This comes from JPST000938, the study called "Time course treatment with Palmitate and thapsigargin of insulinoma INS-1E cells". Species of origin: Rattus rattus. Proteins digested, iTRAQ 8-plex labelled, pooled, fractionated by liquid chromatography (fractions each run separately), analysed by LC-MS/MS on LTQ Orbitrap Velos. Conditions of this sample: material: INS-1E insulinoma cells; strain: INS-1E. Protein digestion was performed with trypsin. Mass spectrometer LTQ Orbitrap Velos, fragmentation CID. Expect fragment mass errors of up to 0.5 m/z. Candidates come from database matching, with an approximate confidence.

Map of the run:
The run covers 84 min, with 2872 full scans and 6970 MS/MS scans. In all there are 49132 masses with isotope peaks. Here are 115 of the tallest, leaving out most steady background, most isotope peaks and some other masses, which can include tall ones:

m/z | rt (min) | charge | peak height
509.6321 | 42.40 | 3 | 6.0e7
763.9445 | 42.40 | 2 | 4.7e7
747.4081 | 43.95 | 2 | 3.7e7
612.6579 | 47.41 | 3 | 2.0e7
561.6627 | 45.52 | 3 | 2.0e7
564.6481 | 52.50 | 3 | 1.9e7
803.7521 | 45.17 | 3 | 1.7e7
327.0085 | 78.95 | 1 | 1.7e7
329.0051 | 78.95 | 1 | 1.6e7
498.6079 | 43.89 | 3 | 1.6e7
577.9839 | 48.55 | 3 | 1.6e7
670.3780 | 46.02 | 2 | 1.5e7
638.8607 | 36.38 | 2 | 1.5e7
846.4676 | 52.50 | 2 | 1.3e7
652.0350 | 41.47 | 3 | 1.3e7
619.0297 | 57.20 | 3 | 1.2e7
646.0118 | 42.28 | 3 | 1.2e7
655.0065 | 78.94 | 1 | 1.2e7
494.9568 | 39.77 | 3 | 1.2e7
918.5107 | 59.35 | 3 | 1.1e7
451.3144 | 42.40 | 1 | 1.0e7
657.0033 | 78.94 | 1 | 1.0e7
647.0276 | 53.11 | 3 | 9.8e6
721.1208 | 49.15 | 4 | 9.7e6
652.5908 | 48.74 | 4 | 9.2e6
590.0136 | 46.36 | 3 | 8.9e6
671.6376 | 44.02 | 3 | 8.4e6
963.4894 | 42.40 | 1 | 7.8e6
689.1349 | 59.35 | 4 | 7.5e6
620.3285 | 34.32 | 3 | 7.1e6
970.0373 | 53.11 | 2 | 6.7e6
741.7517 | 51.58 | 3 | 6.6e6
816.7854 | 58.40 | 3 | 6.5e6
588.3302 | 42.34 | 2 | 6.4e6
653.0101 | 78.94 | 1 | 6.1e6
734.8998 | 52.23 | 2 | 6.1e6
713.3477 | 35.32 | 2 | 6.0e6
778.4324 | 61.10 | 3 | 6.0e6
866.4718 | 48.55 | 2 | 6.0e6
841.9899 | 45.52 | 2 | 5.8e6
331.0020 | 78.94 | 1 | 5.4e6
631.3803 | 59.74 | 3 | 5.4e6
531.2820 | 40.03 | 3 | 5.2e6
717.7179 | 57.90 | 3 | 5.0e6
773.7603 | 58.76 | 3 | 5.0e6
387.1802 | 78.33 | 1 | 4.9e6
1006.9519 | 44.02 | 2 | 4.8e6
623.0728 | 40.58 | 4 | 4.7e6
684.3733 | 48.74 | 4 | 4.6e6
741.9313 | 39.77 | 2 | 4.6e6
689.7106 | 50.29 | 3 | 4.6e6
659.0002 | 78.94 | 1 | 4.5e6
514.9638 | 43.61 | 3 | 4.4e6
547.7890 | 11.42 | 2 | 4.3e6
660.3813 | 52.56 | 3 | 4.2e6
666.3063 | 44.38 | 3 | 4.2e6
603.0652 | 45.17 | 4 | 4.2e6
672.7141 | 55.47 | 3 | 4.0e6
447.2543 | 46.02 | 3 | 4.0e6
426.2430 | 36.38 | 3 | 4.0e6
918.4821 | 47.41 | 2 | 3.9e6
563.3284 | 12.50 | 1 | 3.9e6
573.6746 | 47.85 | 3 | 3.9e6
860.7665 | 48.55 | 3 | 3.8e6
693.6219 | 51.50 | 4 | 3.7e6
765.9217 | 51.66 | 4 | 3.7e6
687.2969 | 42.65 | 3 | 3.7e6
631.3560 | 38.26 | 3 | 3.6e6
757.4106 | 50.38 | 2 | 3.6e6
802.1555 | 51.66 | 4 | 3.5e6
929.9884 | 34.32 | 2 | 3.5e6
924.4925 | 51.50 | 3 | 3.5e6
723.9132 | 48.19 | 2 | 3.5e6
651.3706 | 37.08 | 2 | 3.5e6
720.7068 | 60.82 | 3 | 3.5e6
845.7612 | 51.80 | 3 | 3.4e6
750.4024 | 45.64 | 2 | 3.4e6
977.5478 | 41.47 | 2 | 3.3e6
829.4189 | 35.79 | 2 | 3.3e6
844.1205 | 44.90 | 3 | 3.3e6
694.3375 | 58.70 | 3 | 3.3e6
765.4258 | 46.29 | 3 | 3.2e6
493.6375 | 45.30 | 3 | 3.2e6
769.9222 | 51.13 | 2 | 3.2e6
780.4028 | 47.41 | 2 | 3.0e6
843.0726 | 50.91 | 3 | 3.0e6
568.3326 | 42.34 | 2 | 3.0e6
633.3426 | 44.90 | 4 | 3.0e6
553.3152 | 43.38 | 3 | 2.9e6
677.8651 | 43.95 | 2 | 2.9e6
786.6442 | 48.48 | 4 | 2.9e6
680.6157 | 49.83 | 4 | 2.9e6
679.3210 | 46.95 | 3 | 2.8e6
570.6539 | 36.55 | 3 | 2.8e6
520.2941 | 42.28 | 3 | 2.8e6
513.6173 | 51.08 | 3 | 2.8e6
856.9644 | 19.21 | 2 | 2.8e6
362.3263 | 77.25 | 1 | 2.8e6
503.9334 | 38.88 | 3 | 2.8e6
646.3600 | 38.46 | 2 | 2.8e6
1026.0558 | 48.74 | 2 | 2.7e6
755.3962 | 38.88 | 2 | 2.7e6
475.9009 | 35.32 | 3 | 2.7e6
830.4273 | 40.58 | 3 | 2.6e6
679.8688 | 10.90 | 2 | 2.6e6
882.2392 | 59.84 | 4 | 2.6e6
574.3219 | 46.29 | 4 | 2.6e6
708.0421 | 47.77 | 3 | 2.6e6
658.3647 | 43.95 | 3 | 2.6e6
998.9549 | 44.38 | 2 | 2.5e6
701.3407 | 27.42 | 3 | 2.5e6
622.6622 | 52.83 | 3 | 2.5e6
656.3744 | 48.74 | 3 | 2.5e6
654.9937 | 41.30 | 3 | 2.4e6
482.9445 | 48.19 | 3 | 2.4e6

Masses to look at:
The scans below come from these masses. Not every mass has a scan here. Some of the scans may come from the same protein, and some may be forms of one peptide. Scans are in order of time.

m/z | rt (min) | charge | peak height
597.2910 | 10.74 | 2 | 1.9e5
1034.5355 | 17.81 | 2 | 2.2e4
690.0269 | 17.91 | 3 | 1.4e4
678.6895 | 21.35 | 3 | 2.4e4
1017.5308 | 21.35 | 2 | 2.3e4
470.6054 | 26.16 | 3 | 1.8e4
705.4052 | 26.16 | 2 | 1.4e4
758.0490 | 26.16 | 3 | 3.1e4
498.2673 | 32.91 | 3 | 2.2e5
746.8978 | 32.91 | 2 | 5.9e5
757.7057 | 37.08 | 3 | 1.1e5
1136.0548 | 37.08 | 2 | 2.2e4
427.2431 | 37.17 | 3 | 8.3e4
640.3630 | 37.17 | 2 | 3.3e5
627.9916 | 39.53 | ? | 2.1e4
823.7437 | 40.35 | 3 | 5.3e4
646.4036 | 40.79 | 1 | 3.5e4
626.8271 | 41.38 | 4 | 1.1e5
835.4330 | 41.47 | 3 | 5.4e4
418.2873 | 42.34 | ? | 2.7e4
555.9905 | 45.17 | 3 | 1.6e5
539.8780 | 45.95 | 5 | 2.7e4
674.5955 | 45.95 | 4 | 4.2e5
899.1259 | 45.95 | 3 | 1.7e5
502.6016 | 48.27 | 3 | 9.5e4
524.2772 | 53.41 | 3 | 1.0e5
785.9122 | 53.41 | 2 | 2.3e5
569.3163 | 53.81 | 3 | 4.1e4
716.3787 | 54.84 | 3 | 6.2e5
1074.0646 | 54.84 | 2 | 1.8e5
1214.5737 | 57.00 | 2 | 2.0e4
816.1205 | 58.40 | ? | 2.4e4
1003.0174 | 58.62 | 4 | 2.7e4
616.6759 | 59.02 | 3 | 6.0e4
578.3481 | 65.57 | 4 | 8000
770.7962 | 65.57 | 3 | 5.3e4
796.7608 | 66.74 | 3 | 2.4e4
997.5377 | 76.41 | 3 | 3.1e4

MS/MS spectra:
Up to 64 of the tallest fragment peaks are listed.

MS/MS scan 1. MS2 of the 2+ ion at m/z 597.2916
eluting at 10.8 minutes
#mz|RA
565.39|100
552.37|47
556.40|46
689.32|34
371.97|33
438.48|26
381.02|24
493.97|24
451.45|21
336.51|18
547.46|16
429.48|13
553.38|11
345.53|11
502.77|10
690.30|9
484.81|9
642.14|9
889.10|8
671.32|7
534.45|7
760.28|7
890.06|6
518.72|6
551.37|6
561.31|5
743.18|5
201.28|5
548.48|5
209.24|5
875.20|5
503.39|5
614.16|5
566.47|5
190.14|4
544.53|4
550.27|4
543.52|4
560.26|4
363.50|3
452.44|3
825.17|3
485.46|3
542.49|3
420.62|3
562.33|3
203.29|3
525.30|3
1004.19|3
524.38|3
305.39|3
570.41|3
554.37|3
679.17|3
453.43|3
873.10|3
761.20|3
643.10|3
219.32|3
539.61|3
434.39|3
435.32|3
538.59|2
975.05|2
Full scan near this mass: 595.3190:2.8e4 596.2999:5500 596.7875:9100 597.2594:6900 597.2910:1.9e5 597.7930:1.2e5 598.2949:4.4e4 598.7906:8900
Fragment assignments:
* 451.45 = y1
* 438.48 = y5++
* 502.77 = y6++
* 190.14 = b1
* 614.16 = b5
* 743.18 = b6
* 371.97 = b6++
* 434.39 = y1-NH3
* 429.48 = y5-H2O++
* 493.97 = y6-H2O++
* 452.44 = y1 isotope
Sequence: [Acetyl]-M[Oxidation]ETHGEK[iTRAQ8plex]
Confidence: very low

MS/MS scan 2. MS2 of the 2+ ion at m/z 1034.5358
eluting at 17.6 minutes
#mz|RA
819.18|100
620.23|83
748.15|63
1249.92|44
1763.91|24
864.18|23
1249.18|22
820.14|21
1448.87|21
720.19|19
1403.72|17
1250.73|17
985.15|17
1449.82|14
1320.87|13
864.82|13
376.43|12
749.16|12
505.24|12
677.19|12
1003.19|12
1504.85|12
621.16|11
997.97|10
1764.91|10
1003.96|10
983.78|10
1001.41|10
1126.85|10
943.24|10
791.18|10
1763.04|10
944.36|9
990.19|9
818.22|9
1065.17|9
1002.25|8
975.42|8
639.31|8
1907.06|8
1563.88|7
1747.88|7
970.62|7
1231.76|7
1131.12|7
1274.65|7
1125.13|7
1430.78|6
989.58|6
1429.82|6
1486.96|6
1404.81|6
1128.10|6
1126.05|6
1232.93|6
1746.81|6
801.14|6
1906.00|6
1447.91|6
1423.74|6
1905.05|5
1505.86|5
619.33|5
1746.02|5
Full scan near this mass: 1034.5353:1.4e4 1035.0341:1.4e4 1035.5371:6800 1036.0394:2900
Fragment assignments:
* 1249.92 = y9
* 1320.87 = y10
* 1448.87 = y12
* 1563.88 = y13
* 376.43 = b1
* 505.24 = b2
* 620.23 = b3
* 677.19 = b4
* 748.15 = b5
* 819.18 = b6
* 1274.65 = b11
* 1403.72 = b12
* 1504.85 = b13
* 1231.76 = y9-H2O
* 1430.78 = y12-H2O
* 720.19 = a5
* 791.18 = a6
* 975.42 = a8
* 621.16 = b3 isotope
* 749.16 = b5 isotope
* 820.14 = b6 isotope
* 1232.93 = y9-H2O isotope
* 1250.73 = y9 isotope
* 1404.81 = b12 isotope
* 1449.82 = y12 isotope
* 1505.86 = b13 isotope
Sequence: [iTRAQ8plex]-AEDGAAPSPSSETP[Oxidation]K[iTRAQ8plex]
Confidence: high

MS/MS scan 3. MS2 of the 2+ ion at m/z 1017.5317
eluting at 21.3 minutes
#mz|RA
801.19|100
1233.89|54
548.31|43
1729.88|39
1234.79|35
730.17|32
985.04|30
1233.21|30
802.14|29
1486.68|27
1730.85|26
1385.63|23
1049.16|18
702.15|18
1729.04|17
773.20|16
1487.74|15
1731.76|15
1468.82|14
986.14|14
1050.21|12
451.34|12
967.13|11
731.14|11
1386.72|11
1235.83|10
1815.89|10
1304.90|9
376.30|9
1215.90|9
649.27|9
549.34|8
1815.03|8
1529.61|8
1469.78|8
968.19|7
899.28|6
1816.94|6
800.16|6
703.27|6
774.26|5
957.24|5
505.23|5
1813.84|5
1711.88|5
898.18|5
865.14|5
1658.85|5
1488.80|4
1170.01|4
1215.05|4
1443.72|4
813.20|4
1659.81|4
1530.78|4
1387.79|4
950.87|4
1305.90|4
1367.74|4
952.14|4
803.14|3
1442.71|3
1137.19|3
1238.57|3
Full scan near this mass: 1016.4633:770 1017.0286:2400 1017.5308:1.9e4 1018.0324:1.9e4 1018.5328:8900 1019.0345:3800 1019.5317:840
Relative to scan 2, this peptide measures about 34.01 Da lighter. The peaks in common include that scan's b1 and b2. Shifted by that mass: that scan's y13 to 1529.61.
Fragment assignments:
* 451.34 = y1
* 548.31 = y2
* 649.27 = y3
* 865.14 = y5
* 1049.16 = y7
* 1233.89 = y9
* 1529.61 = y13
* 1658.85 = y14
* 376.30 = b1
* 505.23 = b2
* 730.17 = b5
* 801.19 = b6
* 898.18 = b7
* 1385.63 = b12
* 1486.68 = b13
* 1238.57 = b11-H2O
* 702.15 = a5
* 773.20 = a6
* 549.34 = y2 isotope
* 731.14 = b5 isotope
* 802.14 = b6 isotope
* 1050.21 = y7 isotope
* 1234.79 = y9 isotope
* 1386.72 = b12 isotope
* 1487.74 = b13 isotope
* 1530.78 = y13 isotope
* 1659.81 = y14 isotope
Sequence: [iTRAQ8plex]-AED[Dehydrated]GAAPSPSSETPK[iTRAQ8plex]
Confidence: moderate
Runners-up: [iTRAQ8plex]-AE[Dehydrated]DGAAPSPSSETPK[iTRAQ8plex] (very low)

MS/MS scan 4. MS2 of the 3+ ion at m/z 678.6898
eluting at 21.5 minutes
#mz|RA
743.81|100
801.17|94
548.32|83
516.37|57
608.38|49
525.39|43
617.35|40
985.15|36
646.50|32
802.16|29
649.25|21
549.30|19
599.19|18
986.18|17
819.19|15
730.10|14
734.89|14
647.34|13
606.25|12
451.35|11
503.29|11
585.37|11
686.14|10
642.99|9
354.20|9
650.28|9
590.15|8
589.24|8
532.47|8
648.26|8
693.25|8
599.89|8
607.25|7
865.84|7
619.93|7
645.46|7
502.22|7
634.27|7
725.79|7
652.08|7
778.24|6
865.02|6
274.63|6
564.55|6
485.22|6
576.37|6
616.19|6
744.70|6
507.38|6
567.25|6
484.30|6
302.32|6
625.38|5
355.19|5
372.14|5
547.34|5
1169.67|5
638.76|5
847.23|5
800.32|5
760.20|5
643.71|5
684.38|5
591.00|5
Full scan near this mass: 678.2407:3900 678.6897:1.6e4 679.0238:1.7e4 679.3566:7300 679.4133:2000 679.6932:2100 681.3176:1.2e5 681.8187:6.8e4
Fragment assignments:
* 451.35 = y1
* 548.32 = y2
* 274.63 = y2++
* 649.25 = y3
* 778.24 = y4
* 516.37 = y7++
* 608.38 = y9++
* 643.71 = y10++
* 819.19 = b6
* 502.22 = b8++
* 1169.67 = b10
* 585.37 = b10++
* 693.25 = b12++
* 743.81 = b13++
* 599.19 = y9-H2O++
* 801.17 = b6-H2O
* 684.38 = b12-H2O++
* 734.89 = b13-H2O++
* 549.30 = y2 isotope
* 650.28 = y3 isotope
* 802.16 = b6-H2O isotope
Sequence: [iTRAQ8plex]-AEDGAAPSPS[Dehydrated]SETPK[iTRAQ8plex]
Confidence: very low
Runners-up: [iTRAQ8plex]-AED[Dehydrated]GAAPSPSSETPK[iTRAQ8plex] (very low); [iTRAQ8plex]-AEDGAAPS[Dehydrated]PSSETPK[iTRAQ8plex] (very low); [iTRAQ8plex]-AE[Dehydrated]DGAAPSPSSETPK[iTRAQ8plex] (very low)

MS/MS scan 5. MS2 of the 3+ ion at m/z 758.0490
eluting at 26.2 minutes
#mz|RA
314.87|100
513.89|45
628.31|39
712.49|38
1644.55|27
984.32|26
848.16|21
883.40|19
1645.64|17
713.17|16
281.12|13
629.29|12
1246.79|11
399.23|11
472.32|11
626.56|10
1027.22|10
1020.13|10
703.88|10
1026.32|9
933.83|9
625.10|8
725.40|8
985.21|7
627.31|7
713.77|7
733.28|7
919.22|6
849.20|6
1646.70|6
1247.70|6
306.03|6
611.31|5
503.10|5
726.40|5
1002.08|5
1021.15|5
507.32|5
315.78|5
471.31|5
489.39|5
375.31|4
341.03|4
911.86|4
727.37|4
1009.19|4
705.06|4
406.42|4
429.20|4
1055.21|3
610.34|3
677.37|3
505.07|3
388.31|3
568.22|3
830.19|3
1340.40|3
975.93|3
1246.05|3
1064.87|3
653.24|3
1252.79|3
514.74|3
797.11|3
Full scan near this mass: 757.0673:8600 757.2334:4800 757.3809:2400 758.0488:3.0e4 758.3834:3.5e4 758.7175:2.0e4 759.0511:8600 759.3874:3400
Fragment assignments:
* 628.31 = y5
* 314.87 = y5++
* 1026.32 = y9
* 626.56 = y11++
* 677.37 = y12++
* 712.49 = y13++
* 883.40 = y16++
* 933.83 = y17++
* 507.32 = b2
* 733.28 = b4
* 848.16 = b5
* 919.22 = b6
* 1020.13 = b7
* 1644.55 = b13
* 610.34 = y5-H2O
* 703.88 = y13-H2O++
* 830.19 = b5-H2O
* 513.89 = y9++ or y14+++
* 629.29 = y5 isotope
* 849.20 = b5 isotope
* 1021.15 = b7 isotope
* 1645.64 = b13 isotope
Sequence: [iTRAQ8plex]-TTPEDATPEPGEDPRVTR
Confidence: very high

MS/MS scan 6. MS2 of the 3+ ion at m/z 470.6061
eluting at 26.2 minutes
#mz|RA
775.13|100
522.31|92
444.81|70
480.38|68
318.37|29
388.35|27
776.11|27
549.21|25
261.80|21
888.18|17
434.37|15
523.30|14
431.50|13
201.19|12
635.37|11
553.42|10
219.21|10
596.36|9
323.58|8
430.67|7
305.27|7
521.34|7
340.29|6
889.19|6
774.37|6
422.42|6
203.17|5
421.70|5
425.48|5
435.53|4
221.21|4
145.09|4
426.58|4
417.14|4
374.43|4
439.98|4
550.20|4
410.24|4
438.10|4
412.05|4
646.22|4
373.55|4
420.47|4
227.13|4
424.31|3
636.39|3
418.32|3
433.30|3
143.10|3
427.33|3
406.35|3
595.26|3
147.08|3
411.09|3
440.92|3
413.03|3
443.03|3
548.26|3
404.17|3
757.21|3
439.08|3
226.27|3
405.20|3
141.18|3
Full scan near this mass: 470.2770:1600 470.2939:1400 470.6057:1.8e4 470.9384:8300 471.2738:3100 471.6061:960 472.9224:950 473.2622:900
Fragment assignments:
* 522.31 = y2
* 261.80 = y2++
* 635.37 = y3
* 318.37 = y3++
* 431.50 = y5++
* 549.21 = b2
* 646.22 = b3
* 775.13 = b4
* 388.35 = b4++
* 888.18 = b5
* 444.81 = b5++
* 480.38 = b6++
* 433.30 = y1-H2O
* 434.37 = b1 or y1-NH3
* 523.30 = y2 isotope
* 550.20 = b2 isotope
* 636.39 = y3 isotope
* 776.11 = b4 isotope
* 889.19 = b5 isotope
Sequence: [iTRAQ8plex]-EDPELAK[iTRAQ8plex]
Confidence: very high

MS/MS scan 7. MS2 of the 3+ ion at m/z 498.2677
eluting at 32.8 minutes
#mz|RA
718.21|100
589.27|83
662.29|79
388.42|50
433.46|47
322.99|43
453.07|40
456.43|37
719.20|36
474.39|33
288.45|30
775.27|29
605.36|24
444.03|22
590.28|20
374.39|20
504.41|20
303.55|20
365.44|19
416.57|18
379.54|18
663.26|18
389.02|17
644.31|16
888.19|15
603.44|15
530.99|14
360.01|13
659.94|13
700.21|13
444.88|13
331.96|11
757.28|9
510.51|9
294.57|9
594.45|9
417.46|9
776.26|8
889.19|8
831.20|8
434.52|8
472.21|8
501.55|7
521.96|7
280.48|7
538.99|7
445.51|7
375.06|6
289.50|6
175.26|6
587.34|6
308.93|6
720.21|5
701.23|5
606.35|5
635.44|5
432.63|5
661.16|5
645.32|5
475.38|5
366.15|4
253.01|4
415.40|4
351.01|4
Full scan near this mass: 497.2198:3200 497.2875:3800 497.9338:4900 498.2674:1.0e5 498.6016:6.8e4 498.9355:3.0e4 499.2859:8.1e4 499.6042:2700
Fragment assignments:
* 175.26 = y1
* 288.45 = y2
* 474.39 = y4
* 589.27 = y5
* 718.21 = y6
* 360.01 = y6++
* 416.57 = y7++
* 530.99 = y10++
* 433.46 = b1
* 504.41 = b2
* 605.36 = b3
* 662.29 = b4
* 775.27 = b5
* 388.42 = b5++
* 453.07 = b6++
* 510.51 = b7++
* 538.99 = b8++
* 603.44 = b9++
* 659.94 = b10++
* 587.34 = b3-H2O
* 644.31 = b4-H2O
* 594.45 = b9-H2O++
* 434.52 = b1 isotope
* 475.38 = y4 isotope
* 590.28 = y5 isotope
* 606.35 = b3 isotope
* 663.26 = b4 isotope
* 719.20 = y6 isotope
* 776.26 = b5 isotope
Sequence: [iTRAQ8plex]-QATGIEDGELR
Confidence: very high

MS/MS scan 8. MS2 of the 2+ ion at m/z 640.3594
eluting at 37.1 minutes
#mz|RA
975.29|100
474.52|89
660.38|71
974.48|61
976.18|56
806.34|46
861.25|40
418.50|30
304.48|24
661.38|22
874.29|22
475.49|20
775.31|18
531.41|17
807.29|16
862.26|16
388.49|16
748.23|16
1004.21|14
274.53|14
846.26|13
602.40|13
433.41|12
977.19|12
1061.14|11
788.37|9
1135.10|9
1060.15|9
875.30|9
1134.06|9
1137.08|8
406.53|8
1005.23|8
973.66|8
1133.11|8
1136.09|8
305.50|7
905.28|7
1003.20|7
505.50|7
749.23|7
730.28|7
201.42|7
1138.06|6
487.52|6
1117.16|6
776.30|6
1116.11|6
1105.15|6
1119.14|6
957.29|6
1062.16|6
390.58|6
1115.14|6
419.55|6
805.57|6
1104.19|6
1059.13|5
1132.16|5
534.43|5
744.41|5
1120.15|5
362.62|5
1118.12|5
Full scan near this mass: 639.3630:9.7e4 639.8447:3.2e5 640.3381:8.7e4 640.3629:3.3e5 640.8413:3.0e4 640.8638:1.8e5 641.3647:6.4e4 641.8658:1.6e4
Fragment assignments:
* 474.52 = y4
* 660.38 = y6
* 775.31 = y7
* 388.49 = y7++
* 874.29 = y8
* 806.34 = b5
* 905.28 = b6
* 602.40 = b3-H2O
* 788.37 = b5-H2O
* 475.49 = y4 isotope
* 661.38 = y6 isotope
* 776.30 = y7 isotope
* 807.29 = b5 isotope
* 875.30 = y8 isotope
Sequence: [iTRAQ8plex]-TVDADVLSR
Confidence: very high

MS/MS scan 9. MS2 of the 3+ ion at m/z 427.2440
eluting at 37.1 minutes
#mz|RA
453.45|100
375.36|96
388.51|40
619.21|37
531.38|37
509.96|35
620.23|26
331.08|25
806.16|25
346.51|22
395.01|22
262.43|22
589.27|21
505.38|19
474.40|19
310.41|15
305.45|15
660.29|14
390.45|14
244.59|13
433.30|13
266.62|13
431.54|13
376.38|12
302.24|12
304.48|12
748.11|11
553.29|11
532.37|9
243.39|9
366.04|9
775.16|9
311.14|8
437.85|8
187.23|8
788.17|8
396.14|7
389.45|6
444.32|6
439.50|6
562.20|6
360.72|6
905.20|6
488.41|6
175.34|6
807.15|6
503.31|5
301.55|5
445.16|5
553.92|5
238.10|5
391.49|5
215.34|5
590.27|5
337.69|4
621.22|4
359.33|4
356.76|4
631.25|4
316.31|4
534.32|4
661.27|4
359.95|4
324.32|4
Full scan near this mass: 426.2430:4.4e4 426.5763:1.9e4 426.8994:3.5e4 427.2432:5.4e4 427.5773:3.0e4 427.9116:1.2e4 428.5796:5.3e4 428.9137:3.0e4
Same neutral mass as scan 8, at another charge and at about the same time. Recurring here: scan 8's y4, y6 and y7++.
Fragment assignments:
* 375.36 = y3
* 474.40 = y4
* 589.27 = y5
* 660.29 = y6
* 331.08 = y6++
* 388.51 = y7++
* 437.85 = y8++
* 505.38 = b2
* 346.51 = b4++
* 453.45 = b6++
* 509.96 = b7++
* 553.29 = b8++
* 376.38 = y3 isotope
* 590.27 = y5 isotope
* 661.27 = y6 isotope
Sequence: [iTRAQ8plex]-TVDADVLSR
Confidence: very high

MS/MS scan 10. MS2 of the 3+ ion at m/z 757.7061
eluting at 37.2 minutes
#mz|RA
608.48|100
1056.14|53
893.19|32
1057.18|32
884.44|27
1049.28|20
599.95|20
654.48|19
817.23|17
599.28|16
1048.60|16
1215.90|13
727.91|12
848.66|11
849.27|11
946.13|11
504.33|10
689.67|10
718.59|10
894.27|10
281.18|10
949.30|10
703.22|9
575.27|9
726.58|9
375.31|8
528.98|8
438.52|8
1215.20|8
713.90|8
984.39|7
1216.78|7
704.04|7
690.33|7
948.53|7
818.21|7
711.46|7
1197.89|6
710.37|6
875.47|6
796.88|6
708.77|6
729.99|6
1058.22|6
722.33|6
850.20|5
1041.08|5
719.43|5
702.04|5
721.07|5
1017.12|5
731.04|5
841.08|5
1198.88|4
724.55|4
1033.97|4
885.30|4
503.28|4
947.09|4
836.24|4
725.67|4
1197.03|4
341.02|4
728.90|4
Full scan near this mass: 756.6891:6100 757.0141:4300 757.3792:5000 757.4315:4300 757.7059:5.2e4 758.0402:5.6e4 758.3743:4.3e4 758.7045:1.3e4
Fragment assignments:
* 504.33 = y4
* 575.27 = y5
* 703.22 = y6
* 817.23 = y7
* 946.13 = y8
* 1215.20 = y11
* 608.48 = y11++
* 689.67 = y12++
* 836.24 = b5
* 893.19 = b6
* 1056.14 = b7
* 727.91 = b11++
* 848.66 = b13++
* 884.44 = b14++
* 949.30 = b15++
* 984.39 = b16++
* 1049.28 = b17++
* 599.28 = y11-H2O++
* 654.48 = b10-H2O++
* 375.31 = y3 or b4++
* 718.59 = y13++ or b11-H2O++
* 818.21 = y7 isotope
* 894.27 = b6 isotope
* 947.09 = y8 isotope
* 1057.18 = b7 isotope
Sequence: [iTRAQ8plex]-TTLESGYPTAENQAEAER
Confidence: very high

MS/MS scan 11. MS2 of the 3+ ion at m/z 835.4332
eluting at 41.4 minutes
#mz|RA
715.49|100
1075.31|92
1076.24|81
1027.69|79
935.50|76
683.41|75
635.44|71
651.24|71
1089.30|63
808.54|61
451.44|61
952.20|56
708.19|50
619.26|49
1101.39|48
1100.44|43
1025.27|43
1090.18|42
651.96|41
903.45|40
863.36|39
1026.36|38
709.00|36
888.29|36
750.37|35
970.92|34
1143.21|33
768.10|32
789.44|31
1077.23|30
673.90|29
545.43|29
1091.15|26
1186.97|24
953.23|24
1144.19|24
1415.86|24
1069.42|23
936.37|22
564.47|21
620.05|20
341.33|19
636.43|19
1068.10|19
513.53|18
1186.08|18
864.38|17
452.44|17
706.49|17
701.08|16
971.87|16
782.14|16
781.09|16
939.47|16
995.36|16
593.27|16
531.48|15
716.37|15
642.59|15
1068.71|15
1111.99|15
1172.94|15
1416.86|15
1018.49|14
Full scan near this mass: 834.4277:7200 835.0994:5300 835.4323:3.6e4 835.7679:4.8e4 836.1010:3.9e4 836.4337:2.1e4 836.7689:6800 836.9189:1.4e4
Fragment assignments:
* 451.44 = y1
* 564.47 = y2
* 635.44 = y3
* 750.37 = y4
* 863.36 = y5
* 1075.31 = y7
* 708.19 = y10++
* 952.20 = b6
* 1089.30 = b7
* 545.43 = b7++
* 651.24 = b9++
* 715.49 = b10++
* 935.50 = b14++
* 970.92 = b15++
* 1027.69 = b16++
* 452.44 = y1 isotope
* 636.43 = y3 isotope
* 864.38 = y5 isotope
* 953.23 = b6 isotope
* 1090.18 = b7 isotope
Sequence: [iTRAQ8plex]-M[Oxidation]NGTLDHPDQPDLDAIK[iTRAQ8plex]
Confidence: very high

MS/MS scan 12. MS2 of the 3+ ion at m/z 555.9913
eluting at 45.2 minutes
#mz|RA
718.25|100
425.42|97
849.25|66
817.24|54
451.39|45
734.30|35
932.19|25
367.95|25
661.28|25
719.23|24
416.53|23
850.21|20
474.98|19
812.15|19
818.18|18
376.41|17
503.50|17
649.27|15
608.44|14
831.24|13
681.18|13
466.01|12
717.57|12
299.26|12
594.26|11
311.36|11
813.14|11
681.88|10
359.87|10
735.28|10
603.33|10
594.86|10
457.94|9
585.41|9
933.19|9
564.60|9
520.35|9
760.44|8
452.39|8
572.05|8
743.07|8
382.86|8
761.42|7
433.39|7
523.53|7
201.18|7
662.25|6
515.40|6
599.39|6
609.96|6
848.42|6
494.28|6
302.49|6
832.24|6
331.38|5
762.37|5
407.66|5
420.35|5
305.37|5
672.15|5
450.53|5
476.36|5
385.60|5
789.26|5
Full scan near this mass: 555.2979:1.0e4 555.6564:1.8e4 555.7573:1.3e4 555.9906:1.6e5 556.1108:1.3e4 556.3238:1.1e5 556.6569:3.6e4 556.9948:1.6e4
Fragment assignments:
* 451.39 = y1
* 734.30 = y4
* 849.25 = y5
* 425.42 = y5++
* 474.98 = y6++
* 503.50 = y7++
* 661.28 = b4
* 718.25 = b5
* 359.87 = b5++
* 817.24 = b6
* 932.19 = b7
* 564.60 = b9++
* 608.44 = b10++ or y9-H2O++
* 452.39 = y1 isotope
* 662.25 = b4 isotope
* 719.23 = b5 isotope
* 735.28 = y4 isotope
* 818.18 = b6 isotope
* 850.21 = y5 isotope
* 933.19 = b7 isotope
Sequence: [iTRAQ8plex]-AGDLGVDLT[Dehydrated]SK[iTRAQ8plex]
Confidence: low
Runners-up: [iTRAQ8plex]-AGDLGVDLTS[Dehydrated]K[iTRAQ8plex] (low)

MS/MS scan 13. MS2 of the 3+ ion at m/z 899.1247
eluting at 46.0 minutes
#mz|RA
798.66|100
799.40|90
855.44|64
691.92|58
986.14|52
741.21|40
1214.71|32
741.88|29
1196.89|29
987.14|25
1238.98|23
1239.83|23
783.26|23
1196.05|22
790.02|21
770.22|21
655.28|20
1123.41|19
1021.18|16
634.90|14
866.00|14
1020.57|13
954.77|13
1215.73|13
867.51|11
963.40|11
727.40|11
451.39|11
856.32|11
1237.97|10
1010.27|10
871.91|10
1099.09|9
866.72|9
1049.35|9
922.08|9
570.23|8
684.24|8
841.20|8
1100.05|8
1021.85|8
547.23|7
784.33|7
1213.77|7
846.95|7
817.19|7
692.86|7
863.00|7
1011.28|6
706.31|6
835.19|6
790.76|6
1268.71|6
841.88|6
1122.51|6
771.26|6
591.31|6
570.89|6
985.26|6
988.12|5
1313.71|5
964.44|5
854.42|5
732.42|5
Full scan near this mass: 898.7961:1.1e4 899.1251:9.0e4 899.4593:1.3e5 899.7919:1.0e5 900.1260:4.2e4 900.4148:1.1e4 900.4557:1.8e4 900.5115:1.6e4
Fragment assignments:
* 451.39 = y1
* 655.28 = y3
* 770.22 = y4
* 986.14 = y6
* 1214.71 = y8
* 547.23 = b2
* 684.24 = b3
* 783.26 = b4
* 1010.27 = b6
* 570.23 = b7++
* 1268.71 = b8
* 634.90 = b8++
* 691.92 = b9++
* 741.21 = b10++
* 798.66 = b11++
* 855.44 = b12++
* 963.40 = b14++
* 1021.18 = b15++
* 1049.35 = b16++
* 1123.41 = b17++
* 1122.51 = b7-NH3
* 732.42 = b10-H2O++
* 790.02 = b11-H2O++
* 854.42 = a5
* 771.26 = y4 isotope
* 784.33 = b4 isotope
* 987.14 = y6 isotope
* 1011.28 = b6 isotope
* 1215.73 = y8 isotope
Sequence: [iTRAQ8plex]-LEHVVQEENVDISEDGM[Oxidation]K[iTRAQ8plex]
Confidence: very high

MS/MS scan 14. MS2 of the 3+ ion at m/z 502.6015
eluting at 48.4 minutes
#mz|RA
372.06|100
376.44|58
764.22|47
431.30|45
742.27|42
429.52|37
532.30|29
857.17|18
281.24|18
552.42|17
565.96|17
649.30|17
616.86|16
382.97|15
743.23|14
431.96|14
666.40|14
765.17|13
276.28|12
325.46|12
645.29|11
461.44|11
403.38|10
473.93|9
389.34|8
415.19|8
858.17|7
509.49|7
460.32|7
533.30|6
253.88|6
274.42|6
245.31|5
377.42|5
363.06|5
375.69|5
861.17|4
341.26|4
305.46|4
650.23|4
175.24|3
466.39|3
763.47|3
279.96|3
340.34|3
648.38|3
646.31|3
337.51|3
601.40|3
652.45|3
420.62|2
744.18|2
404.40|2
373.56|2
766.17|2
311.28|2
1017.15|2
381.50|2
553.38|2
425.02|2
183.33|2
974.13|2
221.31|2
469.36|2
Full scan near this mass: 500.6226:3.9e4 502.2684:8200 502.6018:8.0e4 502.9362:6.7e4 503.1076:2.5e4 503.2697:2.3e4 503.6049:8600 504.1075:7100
Fragment assignments:
* 175.24 = y1
* 403.38 = y3
* 532.30 = y4
* 645.29 = y5
* 742.27 = y6
* 372.06 = y6++
* 857.17 = y7
* 429.52 = y7++
* 509.49 = y8++
* 565.96 = y9++
* 376.44 = b1
* 649.30 = b3
* 764.22 = b4
* 431.30 = b5++
* 552.42 = b7++
* 616.86 = b8++
* 666.40 = b9++
* 461.44 = a2
* 377.42 = b1 isotope
* 404.40 = y3 isotope
* 533.30 = y4 isotope
* 646.31 = y5 isotope
* 650.23 = b3 isotope
* 743.23 = y6 isotope
* 765.17 = b4 isotope
* 858.17 = y7 isotope
Sequence: [iTRAQ8plex]-ALC[Carbamidomethyl]DPLEEVR
Confidence: very high

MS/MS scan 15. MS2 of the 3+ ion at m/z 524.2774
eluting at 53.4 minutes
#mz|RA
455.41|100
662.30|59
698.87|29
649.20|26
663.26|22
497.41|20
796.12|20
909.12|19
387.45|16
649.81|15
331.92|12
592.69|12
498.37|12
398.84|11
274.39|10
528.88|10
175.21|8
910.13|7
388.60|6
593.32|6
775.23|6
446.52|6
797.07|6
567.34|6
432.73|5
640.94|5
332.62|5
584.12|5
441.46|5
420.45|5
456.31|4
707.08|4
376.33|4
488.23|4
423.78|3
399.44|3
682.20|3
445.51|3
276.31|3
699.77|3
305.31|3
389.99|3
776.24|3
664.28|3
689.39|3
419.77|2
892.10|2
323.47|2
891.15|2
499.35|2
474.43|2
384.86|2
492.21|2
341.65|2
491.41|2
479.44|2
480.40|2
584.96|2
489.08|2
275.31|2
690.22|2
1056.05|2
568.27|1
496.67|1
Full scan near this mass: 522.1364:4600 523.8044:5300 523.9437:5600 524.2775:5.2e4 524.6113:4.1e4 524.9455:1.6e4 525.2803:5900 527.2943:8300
Fragment assignments:
* 175.21 = y1
* 274.39 = y2
* 387.45 = y3
* 662.30 = y5
* 331.92 = y5++
* 445.51 = y7++
* 567.34 = b2
* 682.20 = b3
* 796.12 = b4
* 398.84 = b4++
* 455.41 = b5++
* 528.88 = b6++
* 592.69 = b7++
* 649.20 = b8++
* 698.87 = b9++
* 497.41 = y4-H2O
* 568.27 = b2 isotope
* 663.26 = y5 isotope
* 797.07 = b4 isotope
Sequence: [iTRAQ8plex]-DM[Oxidation]DNLFQLVR
Confidence: very high

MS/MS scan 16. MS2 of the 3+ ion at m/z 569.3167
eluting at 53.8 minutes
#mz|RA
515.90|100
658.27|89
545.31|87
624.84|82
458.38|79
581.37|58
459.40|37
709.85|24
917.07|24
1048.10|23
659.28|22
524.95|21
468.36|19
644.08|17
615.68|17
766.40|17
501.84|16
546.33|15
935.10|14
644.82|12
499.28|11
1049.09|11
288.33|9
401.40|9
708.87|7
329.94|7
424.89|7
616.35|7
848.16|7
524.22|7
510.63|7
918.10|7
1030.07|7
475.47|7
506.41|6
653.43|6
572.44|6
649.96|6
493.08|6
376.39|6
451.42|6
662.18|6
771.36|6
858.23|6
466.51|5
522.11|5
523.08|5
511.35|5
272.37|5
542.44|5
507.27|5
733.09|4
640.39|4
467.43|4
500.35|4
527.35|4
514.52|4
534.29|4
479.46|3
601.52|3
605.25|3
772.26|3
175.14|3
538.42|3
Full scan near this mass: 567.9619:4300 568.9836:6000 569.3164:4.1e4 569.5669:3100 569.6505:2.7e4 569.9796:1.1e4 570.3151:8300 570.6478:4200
Fragment assignments:
* 175.14 = y1
* 288.33 = y2
* 401.40 = y3
* 458.38 = y4
* 545.31 = y5
* 658.27 = y6
* 329.94 = y6++
* 771.36 = y7
* 376.39 = b1
* 605.25 = b3
* 468.36 = b6++
* 524.95 = b7++
* 581.37 = b8++
* 624.84 = b9++
* 653.43 = b10++
* 709.85 = b11++
* 766.40 = b12++
* 527.35 = y5-H2O
* 515.90 = b7-H2O++
* 615.68 = b9-H2O++
* 644.82 = b10-H2O++ or b10-NH3++
* 546.33 = y5 isotope
* 659.28 = y6 isotope
* 772.26 = y7 isotope
Sequence: [iTRAQ8plex]-ANDQDSLISGILR
Confidence: very high

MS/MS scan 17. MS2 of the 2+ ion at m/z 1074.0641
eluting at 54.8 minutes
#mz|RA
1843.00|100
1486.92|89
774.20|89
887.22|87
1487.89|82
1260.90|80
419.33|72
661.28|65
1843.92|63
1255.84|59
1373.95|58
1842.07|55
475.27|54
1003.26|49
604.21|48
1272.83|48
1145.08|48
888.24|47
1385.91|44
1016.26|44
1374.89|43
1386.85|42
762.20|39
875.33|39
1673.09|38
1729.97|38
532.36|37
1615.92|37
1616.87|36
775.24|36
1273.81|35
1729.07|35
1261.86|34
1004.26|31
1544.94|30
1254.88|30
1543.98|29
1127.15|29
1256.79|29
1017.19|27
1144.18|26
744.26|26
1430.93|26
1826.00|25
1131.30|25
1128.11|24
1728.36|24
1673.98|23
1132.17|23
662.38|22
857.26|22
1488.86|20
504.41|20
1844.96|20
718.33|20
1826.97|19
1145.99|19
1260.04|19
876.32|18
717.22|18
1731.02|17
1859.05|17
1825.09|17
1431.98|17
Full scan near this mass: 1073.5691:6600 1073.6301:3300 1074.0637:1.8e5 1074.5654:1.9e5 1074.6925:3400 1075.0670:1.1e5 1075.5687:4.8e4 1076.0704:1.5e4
Fragment assignments:
* 475.27 = y4
* 604.21 = y5
* 717.22 = y6
* 774.20 = y7
* 887.22 = y8
* 1016.26 = y9
* 1272.83 = y11
* 1385.91 = y12
* 1486.92 = y13
* 1615.92 = y14
* 1729.07 = y15
* 419.33 = b1
* 532.36 = b2
* 661.28 = b3
* 762.20 = b4
* 875.33 = b5
* 1373.95 = b9
* 1430.93 = b10
* 1543.98 = b11
* 1673.09 = b12
* 1859.05 = b14
* 504.41 = a2
* 744.26 = b4-H2O or y13++
* 662.38 = b3 isotope
* 775.24 = y7 isotope
* 876.32 = b5 isotope
* 888.24 = y8 isotope
* 1017.19 = y9 isotope
* 1273.81 = y11 isotope
* 1374.89 = b9 isotope
* 1386.85 = y12 isotope
* 1431.98 = b10 isotope
* 1487.89 = y13 isotope
* 1544.94 = b11 isotope
* 1616.87 = y14 isotope
* 1673.98 = b12 isotope
Sequence: [iTRAQ8plex]-NLETLQQELGIEGENR
Confidence: very high

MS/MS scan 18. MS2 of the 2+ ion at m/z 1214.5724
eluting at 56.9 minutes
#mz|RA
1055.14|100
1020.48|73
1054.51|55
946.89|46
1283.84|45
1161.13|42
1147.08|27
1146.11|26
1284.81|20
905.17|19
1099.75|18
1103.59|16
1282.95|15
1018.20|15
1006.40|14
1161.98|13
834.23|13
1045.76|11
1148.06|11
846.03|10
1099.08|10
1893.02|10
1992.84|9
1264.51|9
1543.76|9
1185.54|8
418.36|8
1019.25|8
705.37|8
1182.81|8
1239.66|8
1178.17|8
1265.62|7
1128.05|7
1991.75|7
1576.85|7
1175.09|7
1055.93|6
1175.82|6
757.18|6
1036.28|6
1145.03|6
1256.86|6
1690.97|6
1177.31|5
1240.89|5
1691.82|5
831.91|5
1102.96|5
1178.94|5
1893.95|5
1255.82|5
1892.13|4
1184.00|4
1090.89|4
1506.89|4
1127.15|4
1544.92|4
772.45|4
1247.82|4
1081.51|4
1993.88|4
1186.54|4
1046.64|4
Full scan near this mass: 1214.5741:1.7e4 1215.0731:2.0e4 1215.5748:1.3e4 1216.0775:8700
Fragment assignments:
* 1006.40 = y17++
* 418.36 = b1
* 705.37 = b4
* 834.23 = b5
* 1283.84 = b9
* 1543.76 = b11
* 772.45 = b11++
* 1690.97 = b12
* 846.03 = b12++
* 1893.02 = b14
* 946.89 = b14++
* 1020.48 = b15++
* 1264.51 = y10-H2O
* 1576.85 = y13-H2O
* 1992.84 = y17-H2O
* 1255.82 = a9
* 1284.81 = b9 isotope
* 1544.92 = b11 isotope
* 1691.82 = b12 isotope
* 1893.95 = b14 isotope
Sequence: [iTRAQ8plex]-ISAEEALQHPYFSDFC[Carbamidomethyl]P[Oxidation]P
Confidence: very low
Runners-up: [iTRAQ8plex]-ISAEEALQHPYFSDFC[Carbamidomethyl]PP[Oxidation] (very low)

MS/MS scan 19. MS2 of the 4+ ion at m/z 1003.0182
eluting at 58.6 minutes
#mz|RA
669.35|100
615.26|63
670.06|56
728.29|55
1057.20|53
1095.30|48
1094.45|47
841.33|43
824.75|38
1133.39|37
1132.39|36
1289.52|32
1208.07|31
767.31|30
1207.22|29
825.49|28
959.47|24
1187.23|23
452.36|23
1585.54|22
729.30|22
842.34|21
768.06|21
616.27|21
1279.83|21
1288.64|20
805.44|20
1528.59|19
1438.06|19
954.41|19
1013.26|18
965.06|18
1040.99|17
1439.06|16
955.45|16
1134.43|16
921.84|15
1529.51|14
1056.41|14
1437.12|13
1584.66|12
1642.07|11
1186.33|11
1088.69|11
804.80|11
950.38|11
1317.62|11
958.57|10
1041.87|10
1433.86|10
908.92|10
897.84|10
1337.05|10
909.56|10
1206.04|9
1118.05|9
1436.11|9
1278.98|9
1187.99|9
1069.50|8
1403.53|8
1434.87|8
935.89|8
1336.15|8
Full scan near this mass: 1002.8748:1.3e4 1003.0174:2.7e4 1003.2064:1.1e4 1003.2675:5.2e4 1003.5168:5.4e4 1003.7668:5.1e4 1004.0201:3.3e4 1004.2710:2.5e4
Fragment assignments:
* 452.36 = y3
* 615.26 = y4
* 728.29 = y5
* 841.33 = y6
* 954.41 = y7
* 1433.86 = y12
* 965.06 = y16++
* 1132.39 = y19++
* 669.35 = b7++
* 767.31 = b9++
* 824.75 = b10++
* 908.92 = b12++
* 959.47 = b13++
* 1040.99 = b14++
* 1069.50 = b15++
* 1133.39 = b16++
* 1207.22 = b17++
* 1317.62 = b19++
* 1403.53 = b21++
* 1528.59 = b23++
* 1584.66 = b24++
* 616.27 = y4 isotope
* 729.30 = y5 isotope
* 842.34 = y6 isotope
Sequence: [iTRAQ8plex]-IEGSDK[iTRAQ8plex]VPVDPATYGQFYGGDSYIILYNYR
Confidence: very high

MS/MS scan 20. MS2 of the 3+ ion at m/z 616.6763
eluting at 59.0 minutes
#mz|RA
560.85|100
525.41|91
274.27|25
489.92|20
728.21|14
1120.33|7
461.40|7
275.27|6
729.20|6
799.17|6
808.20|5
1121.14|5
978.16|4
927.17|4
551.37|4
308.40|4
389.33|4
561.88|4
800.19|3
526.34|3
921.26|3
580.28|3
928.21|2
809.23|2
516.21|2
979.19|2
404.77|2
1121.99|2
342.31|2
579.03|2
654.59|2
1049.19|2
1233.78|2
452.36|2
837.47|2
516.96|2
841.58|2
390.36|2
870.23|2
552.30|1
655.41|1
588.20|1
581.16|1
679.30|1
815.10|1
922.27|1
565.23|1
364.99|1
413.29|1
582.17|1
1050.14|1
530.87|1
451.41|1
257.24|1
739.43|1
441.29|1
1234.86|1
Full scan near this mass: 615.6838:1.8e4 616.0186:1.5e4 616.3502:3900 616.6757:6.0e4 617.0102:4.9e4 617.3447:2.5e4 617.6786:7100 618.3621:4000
Fragment assignments:
* 274.27 = y2
* 728.21 = y6
* 799.17 = y7
* 927.17 = y9
* 808.20 = b4
* 921.26 = b5
* 978.16 = b6
* 489.92 = b6++
* 525.41 = b7++
* 1120.33 = b8
* 560.85 = b8++
* 516.21 = b7-H2O++
* 729.20 = y6 isotope
* 800.19 = y7 isotope
* 809.23 = b4 isotope
* 922.27 = b5 isotope
* 928.21 = y9 isotope
* 979.19 = b6 isotope
* 1121.14 = b8 isotope
Sequence: [iTRAQ8plex]-FVQELGAALPEDVR
Confidence: very high

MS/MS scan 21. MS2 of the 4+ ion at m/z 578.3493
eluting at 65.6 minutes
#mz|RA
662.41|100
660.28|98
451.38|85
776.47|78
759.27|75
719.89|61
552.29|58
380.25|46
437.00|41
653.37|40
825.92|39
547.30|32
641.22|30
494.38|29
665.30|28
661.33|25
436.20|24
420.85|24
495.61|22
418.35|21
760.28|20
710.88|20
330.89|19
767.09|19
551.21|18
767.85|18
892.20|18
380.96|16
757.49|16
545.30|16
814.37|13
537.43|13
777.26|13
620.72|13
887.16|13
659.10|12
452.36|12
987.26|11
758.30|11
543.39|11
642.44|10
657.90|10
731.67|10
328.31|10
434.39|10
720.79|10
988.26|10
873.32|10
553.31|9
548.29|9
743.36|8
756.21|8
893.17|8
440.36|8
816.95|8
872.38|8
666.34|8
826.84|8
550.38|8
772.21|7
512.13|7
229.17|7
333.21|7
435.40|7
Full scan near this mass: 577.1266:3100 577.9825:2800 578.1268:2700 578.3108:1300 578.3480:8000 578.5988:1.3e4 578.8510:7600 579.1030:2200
Fragment assignments:
* 451.38 = y1
* 552.29 = y2
* 665.30 = y3
* 333.21 = y3++
* 440.36 = y5++
* 662.41 = y9++
* 719.89 = y10++
* 776.47 = y11++
* 825.92 = y12++
* 547.30 = b2
* 660.28 = b3
* 759.27 = b4
* 872.38 = b5
* 767.09 = b11++
* 816.95 = y12-H2O++
* 452.36 = y1 isotope
* 548.29 = b2 isotope
* 553.31 = y2 isotope
* 661.33 = b3 isotope
* 666.34 = y3 isotope
* 760.28 = b4 isotope
Sequence: [iTRAQ8plex]-ELLVLDPEAFTILTK[iTRAQ8plex]
Confidence: very high

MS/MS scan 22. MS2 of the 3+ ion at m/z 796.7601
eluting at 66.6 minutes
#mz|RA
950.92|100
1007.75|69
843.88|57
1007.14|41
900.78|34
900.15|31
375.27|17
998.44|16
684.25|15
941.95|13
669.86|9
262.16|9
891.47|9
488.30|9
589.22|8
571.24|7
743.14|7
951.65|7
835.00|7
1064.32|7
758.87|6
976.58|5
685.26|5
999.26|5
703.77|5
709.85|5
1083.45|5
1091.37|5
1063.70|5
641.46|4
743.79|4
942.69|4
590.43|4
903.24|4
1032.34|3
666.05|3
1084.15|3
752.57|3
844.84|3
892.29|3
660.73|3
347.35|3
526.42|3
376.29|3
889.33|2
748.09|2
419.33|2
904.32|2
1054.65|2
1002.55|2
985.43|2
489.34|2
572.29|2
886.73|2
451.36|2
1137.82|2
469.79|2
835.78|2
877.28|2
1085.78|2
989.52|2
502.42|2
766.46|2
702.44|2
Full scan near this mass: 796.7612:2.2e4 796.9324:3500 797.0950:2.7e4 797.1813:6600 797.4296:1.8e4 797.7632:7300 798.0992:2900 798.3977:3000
Fragment assignments: none made
Sequence: no reliable match

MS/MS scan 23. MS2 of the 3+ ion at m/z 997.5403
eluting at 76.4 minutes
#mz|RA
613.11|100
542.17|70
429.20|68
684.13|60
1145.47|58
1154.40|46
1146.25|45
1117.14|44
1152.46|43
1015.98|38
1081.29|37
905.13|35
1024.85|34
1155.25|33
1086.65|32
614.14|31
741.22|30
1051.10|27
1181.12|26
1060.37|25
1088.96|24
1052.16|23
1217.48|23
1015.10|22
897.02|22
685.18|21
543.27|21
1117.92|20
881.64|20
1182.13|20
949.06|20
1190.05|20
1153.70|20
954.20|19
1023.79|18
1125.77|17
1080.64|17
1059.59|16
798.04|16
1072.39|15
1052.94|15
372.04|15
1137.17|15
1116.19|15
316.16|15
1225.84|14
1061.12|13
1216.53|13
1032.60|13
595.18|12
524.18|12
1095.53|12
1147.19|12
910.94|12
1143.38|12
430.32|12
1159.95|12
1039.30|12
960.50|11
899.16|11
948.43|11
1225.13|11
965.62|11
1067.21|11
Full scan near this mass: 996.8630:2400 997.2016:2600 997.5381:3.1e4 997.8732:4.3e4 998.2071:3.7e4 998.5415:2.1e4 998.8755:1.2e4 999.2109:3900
Fragment assignments:
* 948.43 = y22++
* 1117.14 = b22++
* 1152.46 = b23++
Sequence: [iTRAQ8plex]-AVPSARAHPAAGAVPGASAMSAAARAAAAR isolated at M+1
Confidence: low

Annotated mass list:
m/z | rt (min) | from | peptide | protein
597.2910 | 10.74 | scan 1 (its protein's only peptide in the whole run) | [Acetyl]-M[Oxidation]ETHGEK[iTRAQ8plex] (only a guess) | Arhgap20l1, if the peptide is right (rests on one peptide)
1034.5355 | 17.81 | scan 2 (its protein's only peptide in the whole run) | [iTRAQ8plex]-AEDGAAPSPSSETP[Oxidation]K[iTRAQ8plex] | Marcks (rests on one peptide)
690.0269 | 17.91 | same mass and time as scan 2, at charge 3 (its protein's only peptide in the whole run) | [iTRAQ8plex]-AEDGAAPSPSSETP[Oxidation]K[iTRAQ8plex] | Marcks (rests on one peptide)
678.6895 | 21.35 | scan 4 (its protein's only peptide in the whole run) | [iTRAQ8plex]-AEDGAAPSPS[Dehydrated]SETPK[iTRAQ8plex] (only a guess) | Marcks, if the peptide is right (rests on one peptide)
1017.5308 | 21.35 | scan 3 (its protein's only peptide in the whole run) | [iTRAQ8plex]-AED[Dehydrated]GAAPSPSSETPK[iTRAQ8plex] (site uncertain) | Marcks (rests on one peptide)
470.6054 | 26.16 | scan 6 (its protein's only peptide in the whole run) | [iTRAQ8plex]-EDPELAK[iTRAQ8plex] | Trip12 (rests on one peptide)
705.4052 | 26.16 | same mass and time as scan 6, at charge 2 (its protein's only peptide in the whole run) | [iTRAQ8plex]-EDPELAK[iTRAQ8plex] | Trip12 (rests on one peptide)
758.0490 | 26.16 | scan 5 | [iTRAQ8plex]-TTPEDATPEPGEDPRVTR | Gnas
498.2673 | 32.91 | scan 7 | [iTRAQ8plex]-QATGIEDGELR | a variant or close relative of Cul4a
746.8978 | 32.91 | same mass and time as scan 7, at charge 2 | [iTRAQ8plex]-QATGIEDGELR | a variant or close relative of Cul4a
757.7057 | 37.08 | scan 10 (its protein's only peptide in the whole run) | [iTRAQ8plex]-TTLESGYPTAENQAEAER | Gle1 (rests on one peptide)
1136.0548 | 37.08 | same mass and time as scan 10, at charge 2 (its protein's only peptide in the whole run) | [iTRAQ8plex]-TTLESGYPTAENQAEAER | Gle1 (rests on one peptide)
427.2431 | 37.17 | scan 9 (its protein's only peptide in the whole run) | [iTRAQ8plex]-TVDADVLSR | Ncln (rests on one peptide)
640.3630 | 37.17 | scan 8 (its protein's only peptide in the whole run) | [iTRAQ8plex]-TVDADVLSR | Ncln (rests on one peptide)
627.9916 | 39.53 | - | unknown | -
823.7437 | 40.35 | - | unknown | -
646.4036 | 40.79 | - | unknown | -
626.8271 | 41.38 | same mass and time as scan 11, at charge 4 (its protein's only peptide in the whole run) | [iTRAQ8plex]-M[Oxidation]NGTLDHPDQPDLDAIK[iTRAQ8plex] | Celf1 (rests on one peptide)
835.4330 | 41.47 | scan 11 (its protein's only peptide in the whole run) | [iTRAQ8plex]-M[Oxidation]NGTLDHPDQPDLDAIK[iTRAQ8plex] | Celf1 (rests on one peptide)
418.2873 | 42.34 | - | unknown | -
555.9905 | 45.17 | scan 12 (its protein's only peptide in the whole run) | [iTRAQ8plex]-AGDLGVDLT[Dehydrated]SK[iTRAQ8plex] (site uncertain) | Etfb (rests on one peptide)
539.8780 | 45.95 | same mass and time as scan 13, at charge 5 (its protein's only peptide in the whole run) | [iTRAQ8plex]-LEHVVQEENVDISEDGM[Oxidation]K[iTRAQ8plex] | Rfc5 (rests on one peptide)
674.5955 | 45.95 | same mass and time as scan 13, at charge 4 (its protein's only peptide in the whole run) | [iTRAQ8plex]-LEHVVQEENVDISEDGM[Oxidation]K[iTRAQ8plex] | Rfc5 (rests on one peptide)
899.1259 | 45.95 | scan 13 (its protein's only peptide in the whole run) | [iTRAQ8plex]-LEHVVQEENVDISEDGM[Oxidation]K[iTRAQ8plex] | Rfc5 (rests on one peptide)
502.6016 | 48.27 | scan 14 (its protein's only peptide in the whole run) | [iTRAQ8plex]-ALC[Carbamidomethyl]DPLEEVR | Gcn1 (rests on one peptide)
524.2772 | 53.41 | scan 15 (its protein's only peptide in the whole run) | [iTRAQ8plex]-DM[Oxidation]DNLFQLVR | Naxd (rests on one peptide)
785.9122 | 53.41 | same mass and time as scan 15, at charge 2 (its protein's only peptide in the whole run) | [iTRAQ8plex]-DM[Oxidation]DNLFQLVR | Naxd (rests on one peptide)
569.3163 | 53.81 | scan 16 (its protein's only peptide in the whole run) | [iTRAQ8plex]-ANDQDSLISGILR | Tbc1d15 (rests on one peptide)
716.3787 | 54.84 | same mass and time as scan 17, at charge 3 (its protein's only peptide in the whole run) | [iTRAQ8plex]-NLETLQQELGIEGENR | Afg3l2 (rests on one peptide)
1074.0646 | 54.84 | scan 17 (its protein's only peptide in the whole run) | [iTRAQ8plex]-NLETLQQELGIEGENR | Afg3l2 (rests on one peptide)
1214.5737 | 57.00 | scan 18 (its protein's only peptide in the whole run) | [iTRAQ8plex]-ISAEEALQHPYFSDFC[Carbamidomethyl]P[Oxidation]P (only a guess) | Cdk5, if the peptide is right (rests on one peptide)
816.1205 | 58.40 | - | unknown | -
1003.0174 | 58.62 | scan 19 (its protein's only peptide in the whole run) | [iTRAQ8plex]-IEGSDK[iTRAQ8plex]VPVDPATYGQFYGGDSYIILYNYR | GSN of Bos taurus, a contaminant (rests on one peptide)
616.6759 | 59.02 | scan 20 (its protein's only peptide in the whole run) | [iTRAQ8plex]-FVQELGAALPEDVR | Nsl1 (rests on one peptide)
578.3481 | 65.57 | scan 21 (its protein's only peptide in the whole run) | [iTRAQ8plex]-ELLVLDPEAFTILTK[iTRAQ8plex] | Bbs1 (rests on one peptide)
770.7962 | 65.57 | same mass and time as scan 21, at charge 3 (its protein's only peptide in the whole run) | [iTRAQ8plex]-ELLVLDPEAFTILTK[iTRAQ8plex] | Bbs1 (rests on one peptide)
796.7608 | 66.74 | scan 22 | unknown | -
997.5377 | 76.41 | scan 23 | [iTRAQ8plex]-AVPSARAHPAAGAVPGASAMSAAARAAAAR isolated at M+1 (uncertain) | Gnas, if the peptide is right